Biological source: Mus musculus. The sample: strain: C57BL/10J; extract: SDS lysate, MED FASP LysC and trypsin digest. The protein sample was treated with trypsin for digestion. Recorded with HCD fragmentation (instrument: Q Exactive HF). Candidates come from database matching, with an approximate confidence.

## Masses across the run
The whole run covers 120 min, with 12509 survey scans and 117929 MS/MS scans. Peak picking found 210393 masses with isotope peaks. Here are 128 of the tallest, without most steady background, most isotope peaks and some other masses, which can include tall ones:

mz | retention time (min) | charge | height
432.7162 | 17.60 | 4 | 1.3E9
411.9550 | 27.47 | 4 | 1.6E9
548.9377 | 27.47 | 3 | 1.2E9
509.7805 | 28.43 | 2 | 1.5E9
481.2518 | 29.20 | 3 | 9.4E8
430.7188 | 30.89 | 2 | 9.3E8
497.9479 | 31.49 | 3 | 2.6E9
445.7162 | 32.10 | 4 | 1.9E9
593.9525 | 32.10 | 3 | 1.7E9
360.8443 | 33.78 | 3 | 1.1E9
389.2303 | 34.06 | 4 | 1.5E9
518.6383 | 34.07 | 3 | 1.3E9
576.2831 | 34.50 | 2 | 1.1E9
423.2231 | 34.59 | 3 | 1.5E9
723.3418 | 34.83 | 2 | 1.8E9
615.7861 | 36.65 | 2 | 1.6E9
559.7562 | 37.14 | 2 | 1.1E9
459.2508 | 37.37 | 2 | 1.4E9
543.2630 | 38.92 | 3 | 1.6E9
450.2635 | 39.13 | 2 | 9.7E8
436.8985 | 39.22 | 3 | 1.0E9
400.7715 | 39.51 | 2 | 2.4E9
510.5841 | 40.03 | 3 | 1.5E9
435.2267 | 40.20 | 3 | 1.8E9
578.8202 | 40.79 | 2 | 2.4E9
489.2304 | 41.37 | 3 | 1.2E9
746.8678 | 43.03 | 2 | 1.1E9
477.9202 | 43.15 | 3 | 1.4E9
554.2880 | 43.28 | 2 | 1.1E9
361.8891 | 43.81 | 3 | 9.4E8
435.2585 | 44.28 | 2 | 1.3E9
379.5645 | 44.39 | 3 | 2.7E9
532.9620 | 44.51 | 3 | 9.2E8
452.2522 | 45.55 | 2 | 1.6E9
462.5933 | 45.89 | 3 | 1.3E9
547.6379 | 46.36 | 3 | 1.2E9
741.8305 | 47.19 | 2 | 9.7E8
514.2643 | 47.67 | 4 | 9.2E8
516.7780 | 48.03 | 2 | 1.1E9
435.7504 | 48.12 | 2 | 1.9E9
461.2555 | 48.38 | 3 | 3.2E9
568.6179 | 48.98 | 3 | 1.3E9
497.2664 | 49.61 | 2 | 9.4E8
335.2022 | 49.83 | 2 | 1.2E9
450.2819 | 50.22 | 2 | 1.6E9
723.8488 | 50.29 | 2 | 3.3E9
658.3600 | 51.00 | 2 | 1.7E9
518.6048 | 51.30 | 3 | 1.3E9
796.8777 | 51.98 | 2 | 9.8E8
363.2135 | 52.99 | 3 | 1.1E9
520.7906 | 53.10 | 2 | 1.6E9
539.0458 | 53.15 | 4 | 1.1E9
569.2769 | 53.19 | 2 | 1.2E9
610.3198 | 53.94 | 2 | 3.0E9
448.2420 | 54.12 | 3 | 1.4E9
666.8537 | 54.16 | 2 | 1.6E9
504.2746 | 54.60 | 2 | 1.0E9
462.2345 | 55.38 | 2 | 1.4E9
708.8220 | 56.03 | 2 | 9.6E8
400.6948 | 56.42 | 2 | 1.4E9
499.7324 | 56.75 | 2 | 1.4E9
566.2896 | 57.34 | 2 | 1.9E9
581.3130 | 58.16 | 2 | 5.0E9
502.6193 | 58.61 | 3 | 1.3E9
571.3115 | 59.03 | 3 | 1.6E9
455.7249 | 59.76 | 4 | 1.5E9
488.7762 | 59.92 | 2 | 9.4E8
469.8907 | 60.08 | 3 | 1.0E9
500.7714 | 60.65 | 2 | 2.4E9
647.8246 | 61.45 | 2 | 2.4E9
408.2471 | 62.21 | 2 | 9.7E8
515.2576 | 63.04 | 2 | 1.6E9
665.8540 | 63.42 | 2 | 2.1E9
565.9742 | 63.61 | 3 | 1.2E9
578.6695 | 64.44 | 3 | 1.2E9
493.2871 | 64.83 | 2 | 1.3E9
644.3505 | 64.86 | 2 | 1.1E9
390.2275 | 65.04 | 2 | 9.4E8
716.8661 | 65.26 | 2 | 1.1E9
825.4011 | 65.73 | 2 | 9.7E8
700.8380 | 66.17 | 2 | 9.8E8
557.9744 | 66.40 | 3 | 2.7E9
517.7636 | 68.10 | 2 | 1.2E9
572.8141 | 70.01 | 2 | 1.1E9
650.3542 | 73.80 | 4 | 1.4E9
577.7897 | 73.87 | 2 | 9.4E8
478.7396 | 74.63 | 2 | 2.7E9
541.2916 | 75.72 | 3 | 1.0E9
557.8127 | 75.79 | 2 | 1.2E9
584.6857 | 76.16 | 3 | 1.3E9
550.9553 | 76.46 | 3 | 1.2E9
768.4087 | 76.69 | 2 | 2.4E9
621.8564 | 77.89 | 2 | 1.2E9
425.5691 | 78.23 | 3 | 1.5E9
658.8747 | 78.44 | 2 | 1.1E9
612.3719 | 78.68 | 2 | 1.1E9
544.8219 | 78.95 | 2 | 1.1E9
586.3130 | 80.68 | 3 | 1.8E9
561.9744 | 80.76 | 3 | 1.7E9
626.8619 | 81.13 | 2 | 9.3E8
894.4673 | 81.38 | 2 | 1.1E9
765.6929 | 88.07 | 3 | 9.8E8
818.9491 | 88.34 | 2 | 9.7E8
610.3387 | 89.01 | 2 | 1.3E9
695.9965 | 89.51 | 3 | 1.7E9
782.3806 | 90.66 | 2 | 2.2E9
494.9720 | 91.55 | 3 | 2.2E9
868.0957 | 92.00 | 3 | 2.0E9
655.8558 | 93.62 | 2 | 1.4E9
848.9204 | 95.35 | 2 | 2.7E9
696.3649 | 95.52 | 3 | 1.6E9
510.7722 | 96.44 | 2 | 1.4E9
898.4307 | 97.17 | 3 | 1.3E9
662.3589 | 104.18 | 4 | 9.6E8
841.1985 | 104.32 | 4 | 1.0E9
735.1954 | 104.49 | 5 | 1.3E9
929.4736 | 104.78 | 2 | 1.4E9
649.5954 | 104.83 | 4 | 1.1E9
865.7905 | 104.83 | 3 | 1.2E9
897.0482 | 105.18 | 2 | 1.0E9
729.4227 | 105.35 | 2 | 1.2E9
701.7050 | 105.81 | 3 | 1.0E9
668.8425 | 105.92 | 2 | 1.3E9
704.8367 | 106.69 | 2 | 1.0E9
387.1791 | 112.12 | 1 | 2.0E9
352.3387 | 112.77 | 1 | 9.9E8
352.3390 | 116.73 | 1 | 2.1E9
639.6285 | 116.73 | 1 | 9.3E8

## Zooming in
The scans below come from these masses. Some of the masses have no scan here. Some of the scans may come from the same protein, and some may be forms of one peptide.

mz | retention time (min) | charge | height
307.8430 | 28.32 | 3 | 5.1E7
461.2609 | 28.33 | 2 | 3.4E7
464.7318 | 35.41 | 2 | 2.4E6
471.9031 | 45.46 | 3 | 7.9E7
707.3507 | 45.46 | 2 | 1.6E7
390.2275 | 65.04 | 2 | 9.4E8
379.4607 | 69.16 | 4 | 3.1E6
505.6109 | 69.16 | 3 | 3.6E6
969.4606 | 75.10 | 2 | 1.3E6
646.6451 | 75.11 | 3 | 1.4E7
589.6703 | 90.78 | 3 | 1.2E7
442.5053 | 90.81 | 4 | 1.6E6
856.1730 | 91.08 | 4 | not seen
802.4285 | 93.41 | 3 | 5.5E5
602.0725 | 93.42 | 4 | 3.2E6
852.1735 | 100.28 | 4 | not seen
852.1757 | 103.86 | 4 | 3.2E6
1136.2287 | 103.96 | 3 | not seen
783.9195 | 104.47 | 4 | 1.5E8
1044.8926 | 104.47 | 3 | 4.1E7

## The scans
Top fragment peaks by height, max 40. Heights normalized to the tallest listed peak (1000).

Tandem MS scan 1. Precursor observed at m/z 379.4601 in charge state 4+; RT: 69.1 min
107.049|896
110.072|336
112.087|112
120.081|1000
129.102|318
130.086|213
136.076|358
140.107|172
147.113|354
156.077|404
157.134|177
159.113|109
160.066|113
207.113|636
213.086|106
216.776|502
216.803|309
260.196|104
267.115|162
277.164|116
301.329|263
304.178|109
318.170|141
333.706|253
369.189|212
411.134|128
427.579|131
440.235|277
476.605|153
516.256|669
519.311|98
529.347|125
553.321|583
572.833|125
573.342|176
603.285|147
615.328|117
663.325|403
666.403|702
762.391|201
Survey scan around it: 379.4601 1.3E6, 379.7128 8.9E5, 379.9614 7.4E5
Interpretation: SFRPDFVLIRQH
Certainty: high
Not ruled out: nothing close
Interpreted peaks: y1 156.077 | y3 440.235 | y4 553.321 | y4++ 277.164 | y5 666.403 | y5++ 333.706 | y10+++ 427.579 | y11+++ 476.605 | b5 603.285 | a2 207.113 | PD internal 213.086 | FR internal 304.178 | RPD internal 369.189 | FRPD internal 516.256 | Imm-H 110.072 | Imm-R-NH3 112.087 | Imm-F 120.081

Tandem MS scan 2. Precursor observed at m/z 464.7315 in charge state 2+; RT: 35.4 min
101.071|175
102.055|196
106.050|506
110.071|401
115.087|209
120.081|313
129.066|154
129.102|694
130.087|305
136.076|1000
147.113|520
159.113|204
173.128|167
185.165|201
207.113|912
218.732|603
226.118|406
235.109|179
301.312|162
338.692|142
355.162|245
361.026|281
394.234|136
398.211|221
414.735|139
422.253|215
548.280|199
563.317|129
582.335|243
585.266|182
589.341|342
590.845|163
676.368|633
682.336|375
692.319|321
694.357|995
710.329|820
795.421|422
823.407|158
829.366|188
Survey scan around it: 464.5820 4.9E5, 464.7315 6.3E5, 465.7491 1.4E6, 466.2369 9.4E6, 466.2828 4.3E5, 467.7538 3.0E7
Interpretation: AYMRTSIS
Certainty: fairly high
Not ruled out: nothing close
Interpreted peaks: y1 106.050 | y5 563.317 | y6 694.357 | b2 235.109 | b6 710.329 | b7 823.407 | b6-H2O 692.319 | a2 207.113 | a6 682.336 | a7 795.421 | Imm-Y 136.076

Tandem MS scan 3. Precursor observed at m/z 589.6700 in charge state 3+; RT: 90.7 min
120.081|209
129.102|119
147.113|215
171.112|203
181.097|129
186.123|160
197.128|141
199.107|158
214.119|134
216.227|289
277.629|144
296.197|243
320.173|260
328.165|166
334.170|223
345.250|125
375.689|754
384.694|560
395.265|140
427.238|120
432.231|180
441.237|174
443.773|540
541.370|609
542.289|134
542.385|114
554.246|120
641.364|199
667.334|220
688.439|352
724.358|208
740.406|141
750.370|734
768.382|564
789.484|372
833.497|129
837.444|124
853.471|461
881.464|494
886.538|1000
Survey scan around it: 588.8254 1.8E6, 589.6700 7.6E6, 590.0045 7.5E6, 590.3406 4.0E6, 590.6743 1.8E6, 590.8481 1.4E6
Interpretation: HREMLTLPTFPVVVK
Certainty: high
Not ruled out: nothing close
Interpreted peaks: y1 147.113 | y3 345.250 | y5 541.370 | y6 688.439 | y7 789.484 | y8 886.538 | y8++ 443.773 | b4 554.246 | b4++ 277.629 | b5 667.334 | b5++ 334.170 | b6 768.382 | b6++ 384.694 | b7 881.464 | b7++ 441.237 | y1-H2O 129.102 | b6-H2O 750.370 | b6-H2O++ 375.689 | b7-H2O++ 432.231 | a7 853.471 | PT-CO internal 171.112 | PT-H2O internal 181.097 | PV internal 197.128 | PT internal 199.107 | PVV internal 296.197 | PVVV internal 395.265 | PTFPVV internal 641.364 | Imm-F 120.081

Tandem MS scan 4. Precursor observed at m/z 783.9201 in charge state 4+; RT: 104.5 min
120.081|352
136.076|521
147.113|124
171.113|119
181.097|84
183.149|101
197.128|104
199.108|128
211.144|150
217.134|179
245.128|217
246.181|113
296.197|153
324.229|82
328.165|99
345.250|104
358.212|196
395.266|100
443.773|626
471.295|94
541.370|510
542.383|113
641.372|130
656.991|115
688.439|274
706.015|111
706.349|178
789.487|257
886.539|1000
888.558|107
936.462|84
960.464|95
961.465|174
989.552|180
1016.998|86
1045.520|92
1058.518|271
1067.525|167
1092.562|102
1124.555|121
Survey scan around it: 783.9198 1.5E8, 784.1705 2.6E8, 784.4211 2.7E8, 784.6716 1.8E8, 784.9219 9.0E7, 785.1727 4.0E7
Relative to scan 3, the neutral mass is about 1365.66 Da heavier. The peaks in common include scan 3's y1, y3, y5, y6, y7, y8 and y8++. Shifted by that mass, divided by the ion's charge: scan 3's b4++ to 960.464 (b15++ here), b5++ to 1016.998 (b16++ here), b6++ to 1067.525 (b17++ here).
Interpretation: FPLIEQTYYPNHREMLTLPTFPVVVK
Certainty: high
Not ruled out: nothing close
Interpreted peaks: y1 147.113 | y2 246.181 | y3 345.250 | y5 541.370 | y6 688.439 | y7 789.487 | y8 886.539 | y8++ 443.773 | y17++ 989.552 | b2 245.128 | b3 358.212 | b4 471.295 | b15++ 960.464 | b16++ 1016.998 | b17++ 1067.525 | b17-H2O++ 1058.518 | a2 217.134 | PT-CO internal 171.113 | PT-H2O internal 181.097 | PL-CO internal 183.149 | PV internal 197.128 | PT internal 199.108 | PL internal 211.144 | PVV internal 296.197 | PLI internal 324.229 | PVVV internal 395.266 | Imm-F 120.081 | Imm-Y 136.076

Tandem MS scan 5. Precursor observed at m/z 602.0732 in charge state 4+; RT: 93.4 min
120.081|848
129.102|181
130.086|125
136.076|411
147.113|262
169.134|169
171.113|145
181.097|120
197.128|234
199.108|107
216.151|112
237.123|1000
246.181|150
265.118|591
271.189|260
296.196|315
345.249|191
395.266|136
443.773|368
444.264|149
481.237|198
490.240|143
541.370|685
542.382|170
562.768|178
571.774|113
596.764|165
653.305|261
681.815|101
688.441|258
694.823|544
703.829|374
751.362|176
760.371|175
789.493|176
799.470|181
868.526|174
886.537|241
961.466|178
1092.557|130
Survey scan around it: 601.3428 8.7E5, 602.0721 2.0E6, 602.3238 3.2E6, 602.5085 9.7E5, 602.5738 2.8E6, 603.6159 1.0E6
Compared with scan 3, this peptide measures about 638.28 Da heavier. Shared peaks include scan 3's y1, y3, y5, y6, y7, y8 and y8++. Moved by the same mass, divided by the ion's charge: scan 3's b4++ to 596.764 (b9++ here), b5++ to 653.305 (b10++ here), b6++ to 703.829 (b11++ here), b7++ to 760.371 (b12++ here).
Interpretation: TYYPNHREMLTLPTFPVVVK
Certainty: high
Not ruled out: nothing close
Interpreted peaks: y1 147.113 | y2 246.181 | y3 345.249 | y5 541.370 | y5++ 271.189 | y6 688.441 | y7 789.493 | y8 886.537 | y8++ 443.773 | b2 265.118 | b9++ 596.764 | b10++ 653.305 | b11++ 703.829 | b12++ 760.371 | y1-H2O 129.102 | y1-NH3 130.086 | y8-H2O 868.526 | b11-H2O++ 694.823 | b12-H2O++ 751.362 | a2 237.123 | PV-CO internal 169.134 | PT-CO internal 171.113 | PT-H2O internal 181.097 | PV internal 197.128 | PT internal 199.108 | PVV internal 296.196 | PVVV internal 395.266 | Imm-F 120.081 | Imm-Y 136.076

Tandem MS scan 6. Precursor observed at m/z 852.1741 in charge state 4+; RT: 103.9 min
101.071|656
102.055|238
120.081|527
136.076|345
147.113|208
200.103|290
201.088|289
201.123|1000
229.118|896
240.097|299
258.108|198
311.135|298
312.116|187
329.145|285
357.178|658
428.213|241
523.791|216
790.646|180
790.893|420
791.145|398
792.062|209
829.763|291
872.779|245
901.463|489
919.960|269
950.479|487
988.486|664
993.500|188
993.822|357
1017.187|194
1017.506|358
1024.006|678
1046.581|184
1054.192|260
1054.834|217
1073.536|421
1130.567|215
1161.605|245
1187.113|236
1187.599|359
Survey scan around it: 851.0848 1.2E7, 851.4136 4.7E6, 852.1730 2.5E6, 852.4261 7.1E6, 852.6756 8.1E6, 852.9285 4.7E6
Interpretation: VEQAEFSELNLVAHADGTYAVDMQVLRNGTK
Certainty: fairly high
Not ruled out: nothing close
Interpreted peaks: y1 147.113 | y9 1046.581 | y9++ 523.791 | y10 1161.605 | y17++ 919.960 | y18++ 988.486 | y19++ 1024.006 | y20++ 1073.536 | y22++ 1187.113 | y25+++ 901.463 | y26+++ 950.479 | y27+++ 993.500 | y28+++ 1017.187 | b2 229.118 | b3 357.178 | b4 428.213 | a2 201.123 | QA internal 200.103 | AE internal 201.088 | EQ-H2O internal 240.097 | EQ internal 258.108 | EQA-H2O internal 311.135 | EQA internal 329.145 | Imm-Q 101.071 | Imm-E 102.055 | Imm-F 120.081 | Imm-Y 136.076

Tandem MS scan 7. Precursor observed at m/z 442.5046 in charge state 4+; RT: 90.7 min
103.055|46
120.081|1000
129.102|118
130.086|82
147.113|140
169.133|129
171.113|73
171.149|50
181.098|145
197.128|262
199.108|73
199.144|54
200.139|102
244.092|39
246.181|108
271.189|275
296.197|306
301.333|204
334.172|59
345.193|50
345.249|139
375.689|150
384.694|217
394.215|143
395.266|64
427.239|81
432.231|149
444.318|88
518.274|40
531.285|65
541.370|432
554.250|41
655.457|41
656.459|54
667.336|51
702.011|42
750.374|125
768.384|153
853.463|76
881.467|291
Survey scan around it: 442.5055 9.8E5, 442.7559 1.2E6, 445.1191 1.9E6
The same neutral mass as scan 3, in a different charge state and at about the same time. Shared peaks include scan 3's b5, b5++, b6, b6++, b7, y1, y3 and y5.
Interpretation: HREMLTLPTFPVVVK
Certainty: high
Not ruled out: nothing close
Interpreted peaks: y1 147.113 | y2 246.181 | y3 345.249 | y4 444.318 | y5 541.370 | y5++ 271.189 | b4 554.250 | b5 667.336 | b5++ 334.172 | b6 768.384 | b6++ 384.694 | b7 881.467 | y1-H2O 129.102 | y1-NH3 130.086 | b6-H2O 750.374 | b6-H2O++ 375.689 | b7-H2O++ 432.231 | b9-H2O++ 531.285 | PV-CO internal 169.133 | PT-CO internal 171.113 | VV-CO internal 171.149 | PT-H2O internal 181.098 | PV internal 197.128 | PT internal 199.108 | VV internal 199.144 | PVV internal 296.197 | PVVV internal 395.266 | Imm-F 120.081

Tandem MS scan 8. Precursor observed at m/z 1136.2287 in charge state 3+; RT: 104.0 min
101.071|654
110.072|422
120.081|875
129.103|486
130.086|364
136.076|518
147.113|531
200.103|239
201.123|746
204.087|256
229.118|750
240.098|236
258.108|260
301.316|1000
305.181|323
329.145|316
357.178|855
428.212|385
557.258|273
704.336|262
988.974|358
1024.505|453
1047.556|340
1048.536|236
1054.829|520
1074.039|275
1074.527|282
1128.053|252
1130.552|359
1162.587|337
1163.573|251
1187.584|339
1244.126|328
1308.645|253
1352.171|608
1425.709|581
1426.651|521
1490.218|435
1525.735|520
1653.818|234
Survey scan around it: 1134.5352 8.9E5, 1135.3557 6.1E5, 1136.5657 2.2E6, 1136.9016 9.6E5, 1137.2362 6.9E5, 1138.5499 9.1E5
Relative to scan 6, this peptide measures about 1.00 Da heavier. Recurring here: scan 6's b2, b3, b4 and y1. Shifted by that mass, divided by the ion's charge: scan 6's y9 to 1047.556, y10 to 1162.587, y18++ to 988.974, y19++ to 1024.505, y20++ to 1074.039.
Interpretation: VEQAEFSELNLVAHADGTYAVDMQVLRN(+0.98)GTK
Certainty: fairly high
Not ruled out: nothing close
Interpreted peaks: y1 147.113 | y3 305.181 | y9 1047.556 | y10 1162.587 | y15 1653.818 | y18++ 988.974 | y19++ 1024.505 | y20++ 1074.039 | y21++ 1130.552 | y22++ 1187.584 | y23++ 1244.126 | y24++ 1308.645 | y25++ 1352.171 | y26++ 1425.709 | y27++ 1490.218 | y28++ 1525.735 | b2 229.118 | b3 357.178 | b4 428.212 | b5 557.258 | b6 704.336 | y1-H2O 129.103 | y1-NH3 130.086 | a2 201.123 | QA internal 200.103 | EQ-H2O internal 240.098 | EQ internal 258.108 | EQA internal 329.145 | Imm-Q 101.071 | Imm-H 110.072 | Imm-F 120.081 | Imm-Y 136.076

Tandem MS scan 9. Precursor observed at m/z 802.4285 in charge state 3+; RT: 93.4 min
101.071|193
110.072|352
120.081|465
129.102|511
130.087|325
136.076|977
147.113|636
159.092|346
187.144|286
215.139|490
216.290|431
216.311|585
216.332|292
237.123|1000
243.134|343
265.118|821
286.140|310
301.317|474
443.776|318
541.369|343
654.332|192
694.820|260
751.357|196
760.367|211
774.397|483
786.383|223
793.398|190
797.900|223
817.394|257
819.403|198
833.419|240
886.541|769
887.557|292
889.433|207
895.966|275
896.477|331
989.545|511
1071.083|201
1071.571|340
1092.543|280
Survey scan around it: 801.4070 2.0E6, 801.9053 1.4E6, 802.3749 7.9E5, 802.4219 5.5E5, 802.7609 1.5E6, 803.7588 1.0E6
Same neutral mass as scan 5, at another charge and at about the same time. Shared peaks include that scan's b2, b12++, y1, y5, y8 and y8++.
Interpretation: TYYPNHREMLTLPTFPVVVK
Certainty: fairly high
Not ruled out: nothing close
Interpreted peaks: y1 147.113 | y5 541.369 | y8 886.541 | y8++ 443.776 | y17++ 989.545 | y18++ 1071.083 | b2 265.118 | b12++ 760.367 | y1-H2O 129.102 | y1-NH3 130.087 | b11-H2O++ 694.820 | b12-H2O++ 751.357 | a2 237.123 | LT-CO internal 187.144 | LT internal 215.139 | Imm-H 110.072 | Imm-F 120.081 | Imm-Y 136.076

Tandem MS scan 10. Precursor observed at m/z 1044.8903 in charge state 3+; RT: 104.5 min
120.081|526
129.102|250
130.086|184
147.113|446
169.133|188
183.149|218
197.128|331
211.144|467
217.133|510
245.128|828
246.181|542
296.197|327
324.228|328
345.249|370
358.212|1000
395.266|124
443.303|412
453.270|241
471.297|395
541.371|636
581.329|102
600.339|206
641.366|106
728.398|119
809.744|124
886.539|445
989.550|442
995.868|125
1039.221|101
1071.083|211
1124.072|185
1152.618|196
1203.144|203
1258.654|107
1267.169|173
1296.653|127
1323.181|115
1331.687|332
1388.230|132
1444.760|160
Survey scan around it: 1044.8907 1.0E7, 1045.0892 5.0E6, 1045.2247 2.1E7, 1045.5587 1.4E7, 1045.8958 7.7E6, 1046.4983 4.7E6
Same neutral mass as scan 4, at another charge and at about the same time. Shared peaks include scan 4's b3, b4, y1, y2, y3, y5, y8 and y17++.
Interpretation: FPLIEQTYYPNHREMLTLPTFPVVVK
Certainty: high
Not ruled out: nothing close
Interpreted peaks: y1 147.113 | y2 246.181 | y3 345.249 | y5 541.371 | y8 886.539 | y17++ 989.550 | y18++ 1071.083 | y19++ 1152.618 | y20++ 1203.144 | y21++ 1267.169 | y22++ 1331.687 | y23++ 1388.230 | y24++ 1444.760 | y25+++ 995.868 | b2 245.128 | b3 358.212 | b4 471.297 | b5 600.339 | b6 728.398 | b18++ 1124.072 | b21++ 1296.653 | y1-H2O 129.102 | y1-NH3 130.086 | y21-NH3++ 1258.654 | y22-NH3++ 1323.181 | a2 217.133 | a4 443.303 | prec-NH3+++ 1039.221 | PV-CO internal 169.133 | PL-CO internal 183.149 | PV internal 197.128 | PL internal 211.144 | PVV internal 296.197 | PLI internal 324.228 | PVVV internal 395.266 | PLIE internal 453.270 | PLIEQ internal 581.329 | PTFPVV internal 641.366 | Imm-F 120.081

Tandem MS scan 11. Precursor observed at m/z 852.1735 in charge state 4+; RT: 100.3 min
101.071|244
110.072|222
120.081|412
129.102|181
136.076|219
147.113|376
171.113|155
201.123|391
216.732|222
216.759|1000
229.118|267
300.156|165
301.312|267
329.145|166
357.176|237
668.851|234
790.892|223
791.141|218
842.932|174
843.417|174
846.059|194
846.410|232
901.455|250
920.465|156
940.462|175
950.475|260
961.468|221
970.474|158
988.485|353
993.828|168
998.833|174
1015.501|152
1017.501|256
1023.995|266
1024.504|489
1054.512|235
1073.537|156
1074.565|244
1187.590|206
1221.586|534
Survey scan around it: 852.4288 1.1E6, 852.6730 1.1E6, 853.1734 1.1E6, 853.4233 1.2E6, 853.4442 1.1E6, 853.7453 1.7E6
Same precursor as scan 6, but 4 min earlier. Recurring here: that scan's b2, b3, y1, y18++, y19++, y20++, y25+++ and y26+++.
Interpretation: VEQAEFSELNLVAHADGTYAVDMQVLRNGTK
Certainty: fairly high
Not ruled out: nothing close
Interpreted peaks: y1 147.113 | y18++ 988.485 | y19++ 1023.995 | y20++ 1073.537 | y25+++ 901.455 | y26+++ 950.475 | b2 229.118 | b3 357.176 | y1-H2O 129.102 | a2 201.123 | EQA internal 329.145 | Imm-Q 101.071 | Imm-H 110.072 | Imm-F 120.081 | Imm-Y 136.076 | y19++ iso1 1024.504

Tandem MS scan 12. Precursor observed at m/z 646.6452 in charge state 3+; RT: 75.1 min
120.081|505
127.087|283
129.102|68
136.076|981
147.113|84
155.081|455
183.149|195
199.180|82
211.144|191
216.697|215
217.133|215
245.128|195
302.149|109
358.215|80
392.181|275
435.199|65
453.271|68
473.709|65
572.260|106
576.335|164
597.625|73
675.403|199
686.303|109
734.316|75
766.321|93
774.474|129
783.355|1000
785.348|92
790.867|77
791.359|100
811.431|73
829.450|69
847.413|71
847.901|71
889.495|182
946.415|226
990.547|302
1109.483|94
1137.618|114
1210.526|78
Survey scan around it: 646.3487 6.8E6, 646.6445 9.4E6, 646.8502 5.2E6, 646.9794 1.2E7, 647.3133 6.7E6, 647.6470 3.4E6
Compared with scan 10, the neutral mass is about 1194.74 Da lighter. Shared peaks include scan 10's b2 and b3. Moved by the same mass, divided by the ion's charge: that scan's y17++ to 392.181 (y6++ here), y18++ to 473.709 (y7++ here), y22++ to 734.316 (y11++ here), y23++ to 790.867 (y12++ here), y25+++ to 597.625 (y14+++ here).
Interpretation: FPLIEQTYYPNHREM
Certainty: high
Not ruled out: nothing close
Interpreted peaks: y3 435.199 | y4 572.260 | y5 686.303 | y6 783.355 | y6++ 392.181 | y7 946.415 | y7++ 473.709 | y8 1109.483 | y9 1210.526 | y11++ 734.316 | y12++ 790.867 | y13++ 847.413 | y14+++ 597.625 | b2 245.128 | b3 358.215 | b7 829.450 | y6-NH3 766.321 | b7-H2O 811.431 | a2 217.133 | PL-CO internal 183.149 | PL internal 211.144 | PLIE internal 453.271 | Imm-F 120.081 | Imm-Y 136.076

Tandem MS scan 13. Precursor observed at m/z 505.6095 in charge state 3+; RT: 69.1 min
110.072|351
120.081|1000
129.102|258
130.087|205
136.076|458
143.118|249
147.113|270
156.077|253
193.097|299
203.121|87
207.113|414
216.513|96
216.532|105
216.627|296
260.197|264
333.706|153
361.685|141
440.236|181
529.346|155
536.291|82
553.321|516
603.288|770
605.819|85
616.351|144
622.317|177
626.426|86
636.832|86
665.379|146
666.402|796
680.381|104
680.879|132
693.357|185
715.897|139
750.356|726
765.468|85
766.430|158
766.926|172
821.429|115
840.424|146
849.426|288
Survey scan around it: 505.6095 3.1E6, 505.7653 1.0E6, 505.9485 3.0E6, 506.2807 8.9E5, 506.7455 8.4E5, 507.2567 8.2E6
Same neutral mass as scan 1, in a different charge state and at about the same time. The peaks in common include scan 1's b5, y1, y3, y4, y5 and y5++.
Interpretation: SFRPDFVLIRQH
Certainty: fairly high
Not ruled out: nothing close
Interpreted peaks: y1 156.077 | y3 440.236 | y4 553.321 | y5 666.402 | y5++ 333.706 | y6 765.468 | b5 603.288 | b6 750.356 | b7 849.426 | b10++ 616.351 | b11++ 680.381 | y4-NH3 536.291 | a2 207.113 | a7 821.429 | Imm-H 110.072 | Imm-F 120.081 | b11++ iso1 680.879

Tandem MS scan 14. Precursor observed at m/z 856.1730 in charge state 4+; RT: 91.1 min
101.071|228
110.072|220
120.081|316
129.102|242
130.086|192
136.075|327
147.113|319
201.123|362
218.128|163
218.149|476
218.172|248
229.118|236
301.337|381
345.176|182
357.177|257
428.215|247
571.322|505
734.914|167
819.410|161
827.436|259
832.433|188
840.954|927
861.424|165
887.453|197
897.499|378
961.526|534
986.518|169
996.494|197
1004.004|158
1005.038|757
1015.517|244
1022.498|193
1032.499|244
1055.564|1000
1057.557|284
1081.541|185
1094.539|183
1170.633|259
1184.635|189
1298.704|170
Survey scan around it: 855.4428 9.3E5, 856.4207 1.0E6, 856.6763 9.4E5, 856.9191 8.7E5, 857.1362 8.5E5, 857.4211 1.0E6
Relative to scan 6, the neutral mass is about 16.00 Da heavier. The peaks in common include scan 6's b2, b3, b4 and y1. Shifted by that mass, divided by the ion's charge: that scan's y18++ to 996.494, y20++ to 1081.541, y28+++ to 1022.498.
Interpretation: VEQAEFSELNLVAHADGTYAVDM(+15.99)QVLRNGTK
Certainty: low
Not ruled out: nothing close
Interpreted peaks: y1 147.113 | y18++ 996.494 | y20++ 1081.541 | y28+++ 1022.498 | b2 229.118 | b3 357.177 | b4 428.215 | y1-H2O 129.102 | y1-NH3 130.086 | a2 201.123 | Imm-Q 101.071 | Imm-H 110.072 | Imm-F 120.081 | Imm-Y 136.075

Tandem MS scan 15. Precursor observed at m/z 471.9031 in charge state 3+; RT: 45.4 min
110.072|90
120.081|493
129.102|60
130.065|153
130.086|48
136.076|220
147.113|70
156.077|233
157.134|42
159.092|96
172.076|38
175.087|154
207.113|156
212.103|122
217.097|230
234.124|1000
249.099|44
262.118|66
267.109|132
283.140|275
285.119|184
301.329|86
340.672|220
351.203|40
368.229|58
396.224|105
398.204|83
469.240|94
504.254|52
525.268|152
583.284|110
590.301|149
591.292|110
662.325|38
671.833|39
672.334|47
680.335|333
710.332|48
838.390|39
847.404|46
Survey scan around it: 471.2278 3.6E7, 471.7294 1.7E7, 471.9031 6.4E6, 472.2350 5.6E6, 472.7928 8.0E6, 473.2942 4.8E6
Interpretation: AYMRTSISGNWK
Certainty: high
Not ruled out: nothing close
Interpreted peaks: y1 147.113 | y4 504.254 | y5 591.292 | y10++ 590.301 | y11++ 671.833 | b6 710.332 | y1-H2O 129.102 | y1-NH3 130.086 | b2-H2O 217.097 | a2 207.113 | Imm-Y 136.076 | Imm-W 159.092 | y11++ iso1 672.334

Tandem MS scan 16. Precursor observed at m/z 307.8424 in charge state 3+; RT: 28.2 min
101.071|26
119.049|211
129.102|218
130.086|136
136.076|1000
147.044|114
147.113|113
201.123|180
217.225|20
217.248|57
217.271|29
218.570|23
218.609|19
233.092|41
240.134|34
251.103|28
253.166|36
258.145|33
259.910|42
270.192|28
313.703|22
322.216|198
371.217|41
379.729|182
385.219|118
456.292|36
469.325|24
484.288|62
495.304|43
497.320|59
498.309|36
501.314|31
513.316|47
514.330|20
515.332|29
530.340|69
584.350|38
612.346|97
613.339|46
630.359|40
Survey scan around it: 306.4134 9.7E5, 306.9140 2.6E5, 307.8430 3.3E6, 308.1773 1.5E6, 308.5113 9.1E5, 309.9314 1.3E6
Interpretation: YDIRVQK
Certainty: high
Not ruled out: nothing close
Interpreted peaks: y1 147.113 | y4 530.340 | y5++ 322.216 | y6++ 379.729 | y1-H2O 129.102 | y1-NH3 130.086 | y2-NH3 258.145 | y4-NH3 513.316 | y5-NH3++ 313.703 | y6-NH3++ 371.217 | a2 251.103 | IR internal 270.192 | DIR internal 385.219 | DIRV internal 484.288 | IRVQ internal 497.320 | Imm-Q 101.071 | Imm-Y 136.076

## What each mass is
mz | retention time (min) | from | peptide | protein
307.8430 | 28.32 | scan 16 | YDIRVQK | Syn2
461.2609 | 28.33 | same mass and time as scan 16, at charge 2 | YDIRVQK | Syn2
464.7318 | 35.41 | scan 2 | AYMRTSIS | Syn2 (or a close relative)
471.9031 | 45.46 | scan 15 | AYMRTSISGNWK | Syn2 (or a close relative)
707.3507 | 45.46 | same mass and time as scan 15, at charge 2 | AYMRTSISGNWK | Syn2 (or a close relative)
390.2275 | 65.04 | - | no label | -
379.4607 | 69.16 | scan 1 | SFRPDFVLIRQH | Syn2
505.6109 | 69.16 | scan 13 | SFRPDFVLIRQH | Syn2
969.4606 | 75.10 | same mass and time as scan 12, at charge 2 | FPLIEQTYYPNHREM | Syn2
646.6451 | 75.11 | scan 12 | FPLIEQTYYPNHREM | Syn2
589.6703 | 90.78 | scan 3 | HREMLTLPTFPVVVK | Syn2
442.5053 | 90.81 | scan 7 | HREMLTLPTFPVVVK | Syn2
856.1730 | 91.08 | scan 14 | VEQAEFSELNLVAHADGTYAVDM(+15.99)QVLRNGTK (uncertain) | Syn2, if the peptide is right
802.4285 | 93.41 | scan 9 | TYYPNHREMLTLPTFPVVVK | Syn2
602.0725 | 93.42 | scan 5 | TYYPNHREMLTLPTFPVVVK | Syn2
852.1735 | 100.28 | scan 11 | VEQAEFSELNLVAHADGTYAVDMQVLRNGTK | Syn2
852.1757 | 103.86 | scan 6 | VEQAEFSELNLVAHADGTYAVDMQVLRNGTK | Syn2
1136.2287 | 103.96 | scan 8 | VEQAEFSELNLVAHADGTYAVDMQVLRN(+0.98)GTK | Syn2
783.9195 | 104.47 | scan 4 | FPLIEQTYYPNHREMLTLPTFPVVVK | Syn2
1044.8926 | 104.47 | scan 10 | FPLIEQTYYPNHREMLTLPTFPVVVK | Syn2

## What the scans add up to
- Scans 1, 2, 3, 4, 5, 6, 7, 8, 9, 10, 11, 12, 13, 15 and 16: 9 peptides of Synapsin-2 (Syn2, Q64332). These scans cover residues 144-174, 178-189, 245-270, 313-319 and 326-337 of its 586 residues. 2 of the peptides could also come from a close relative. Scan 14 may belong here too.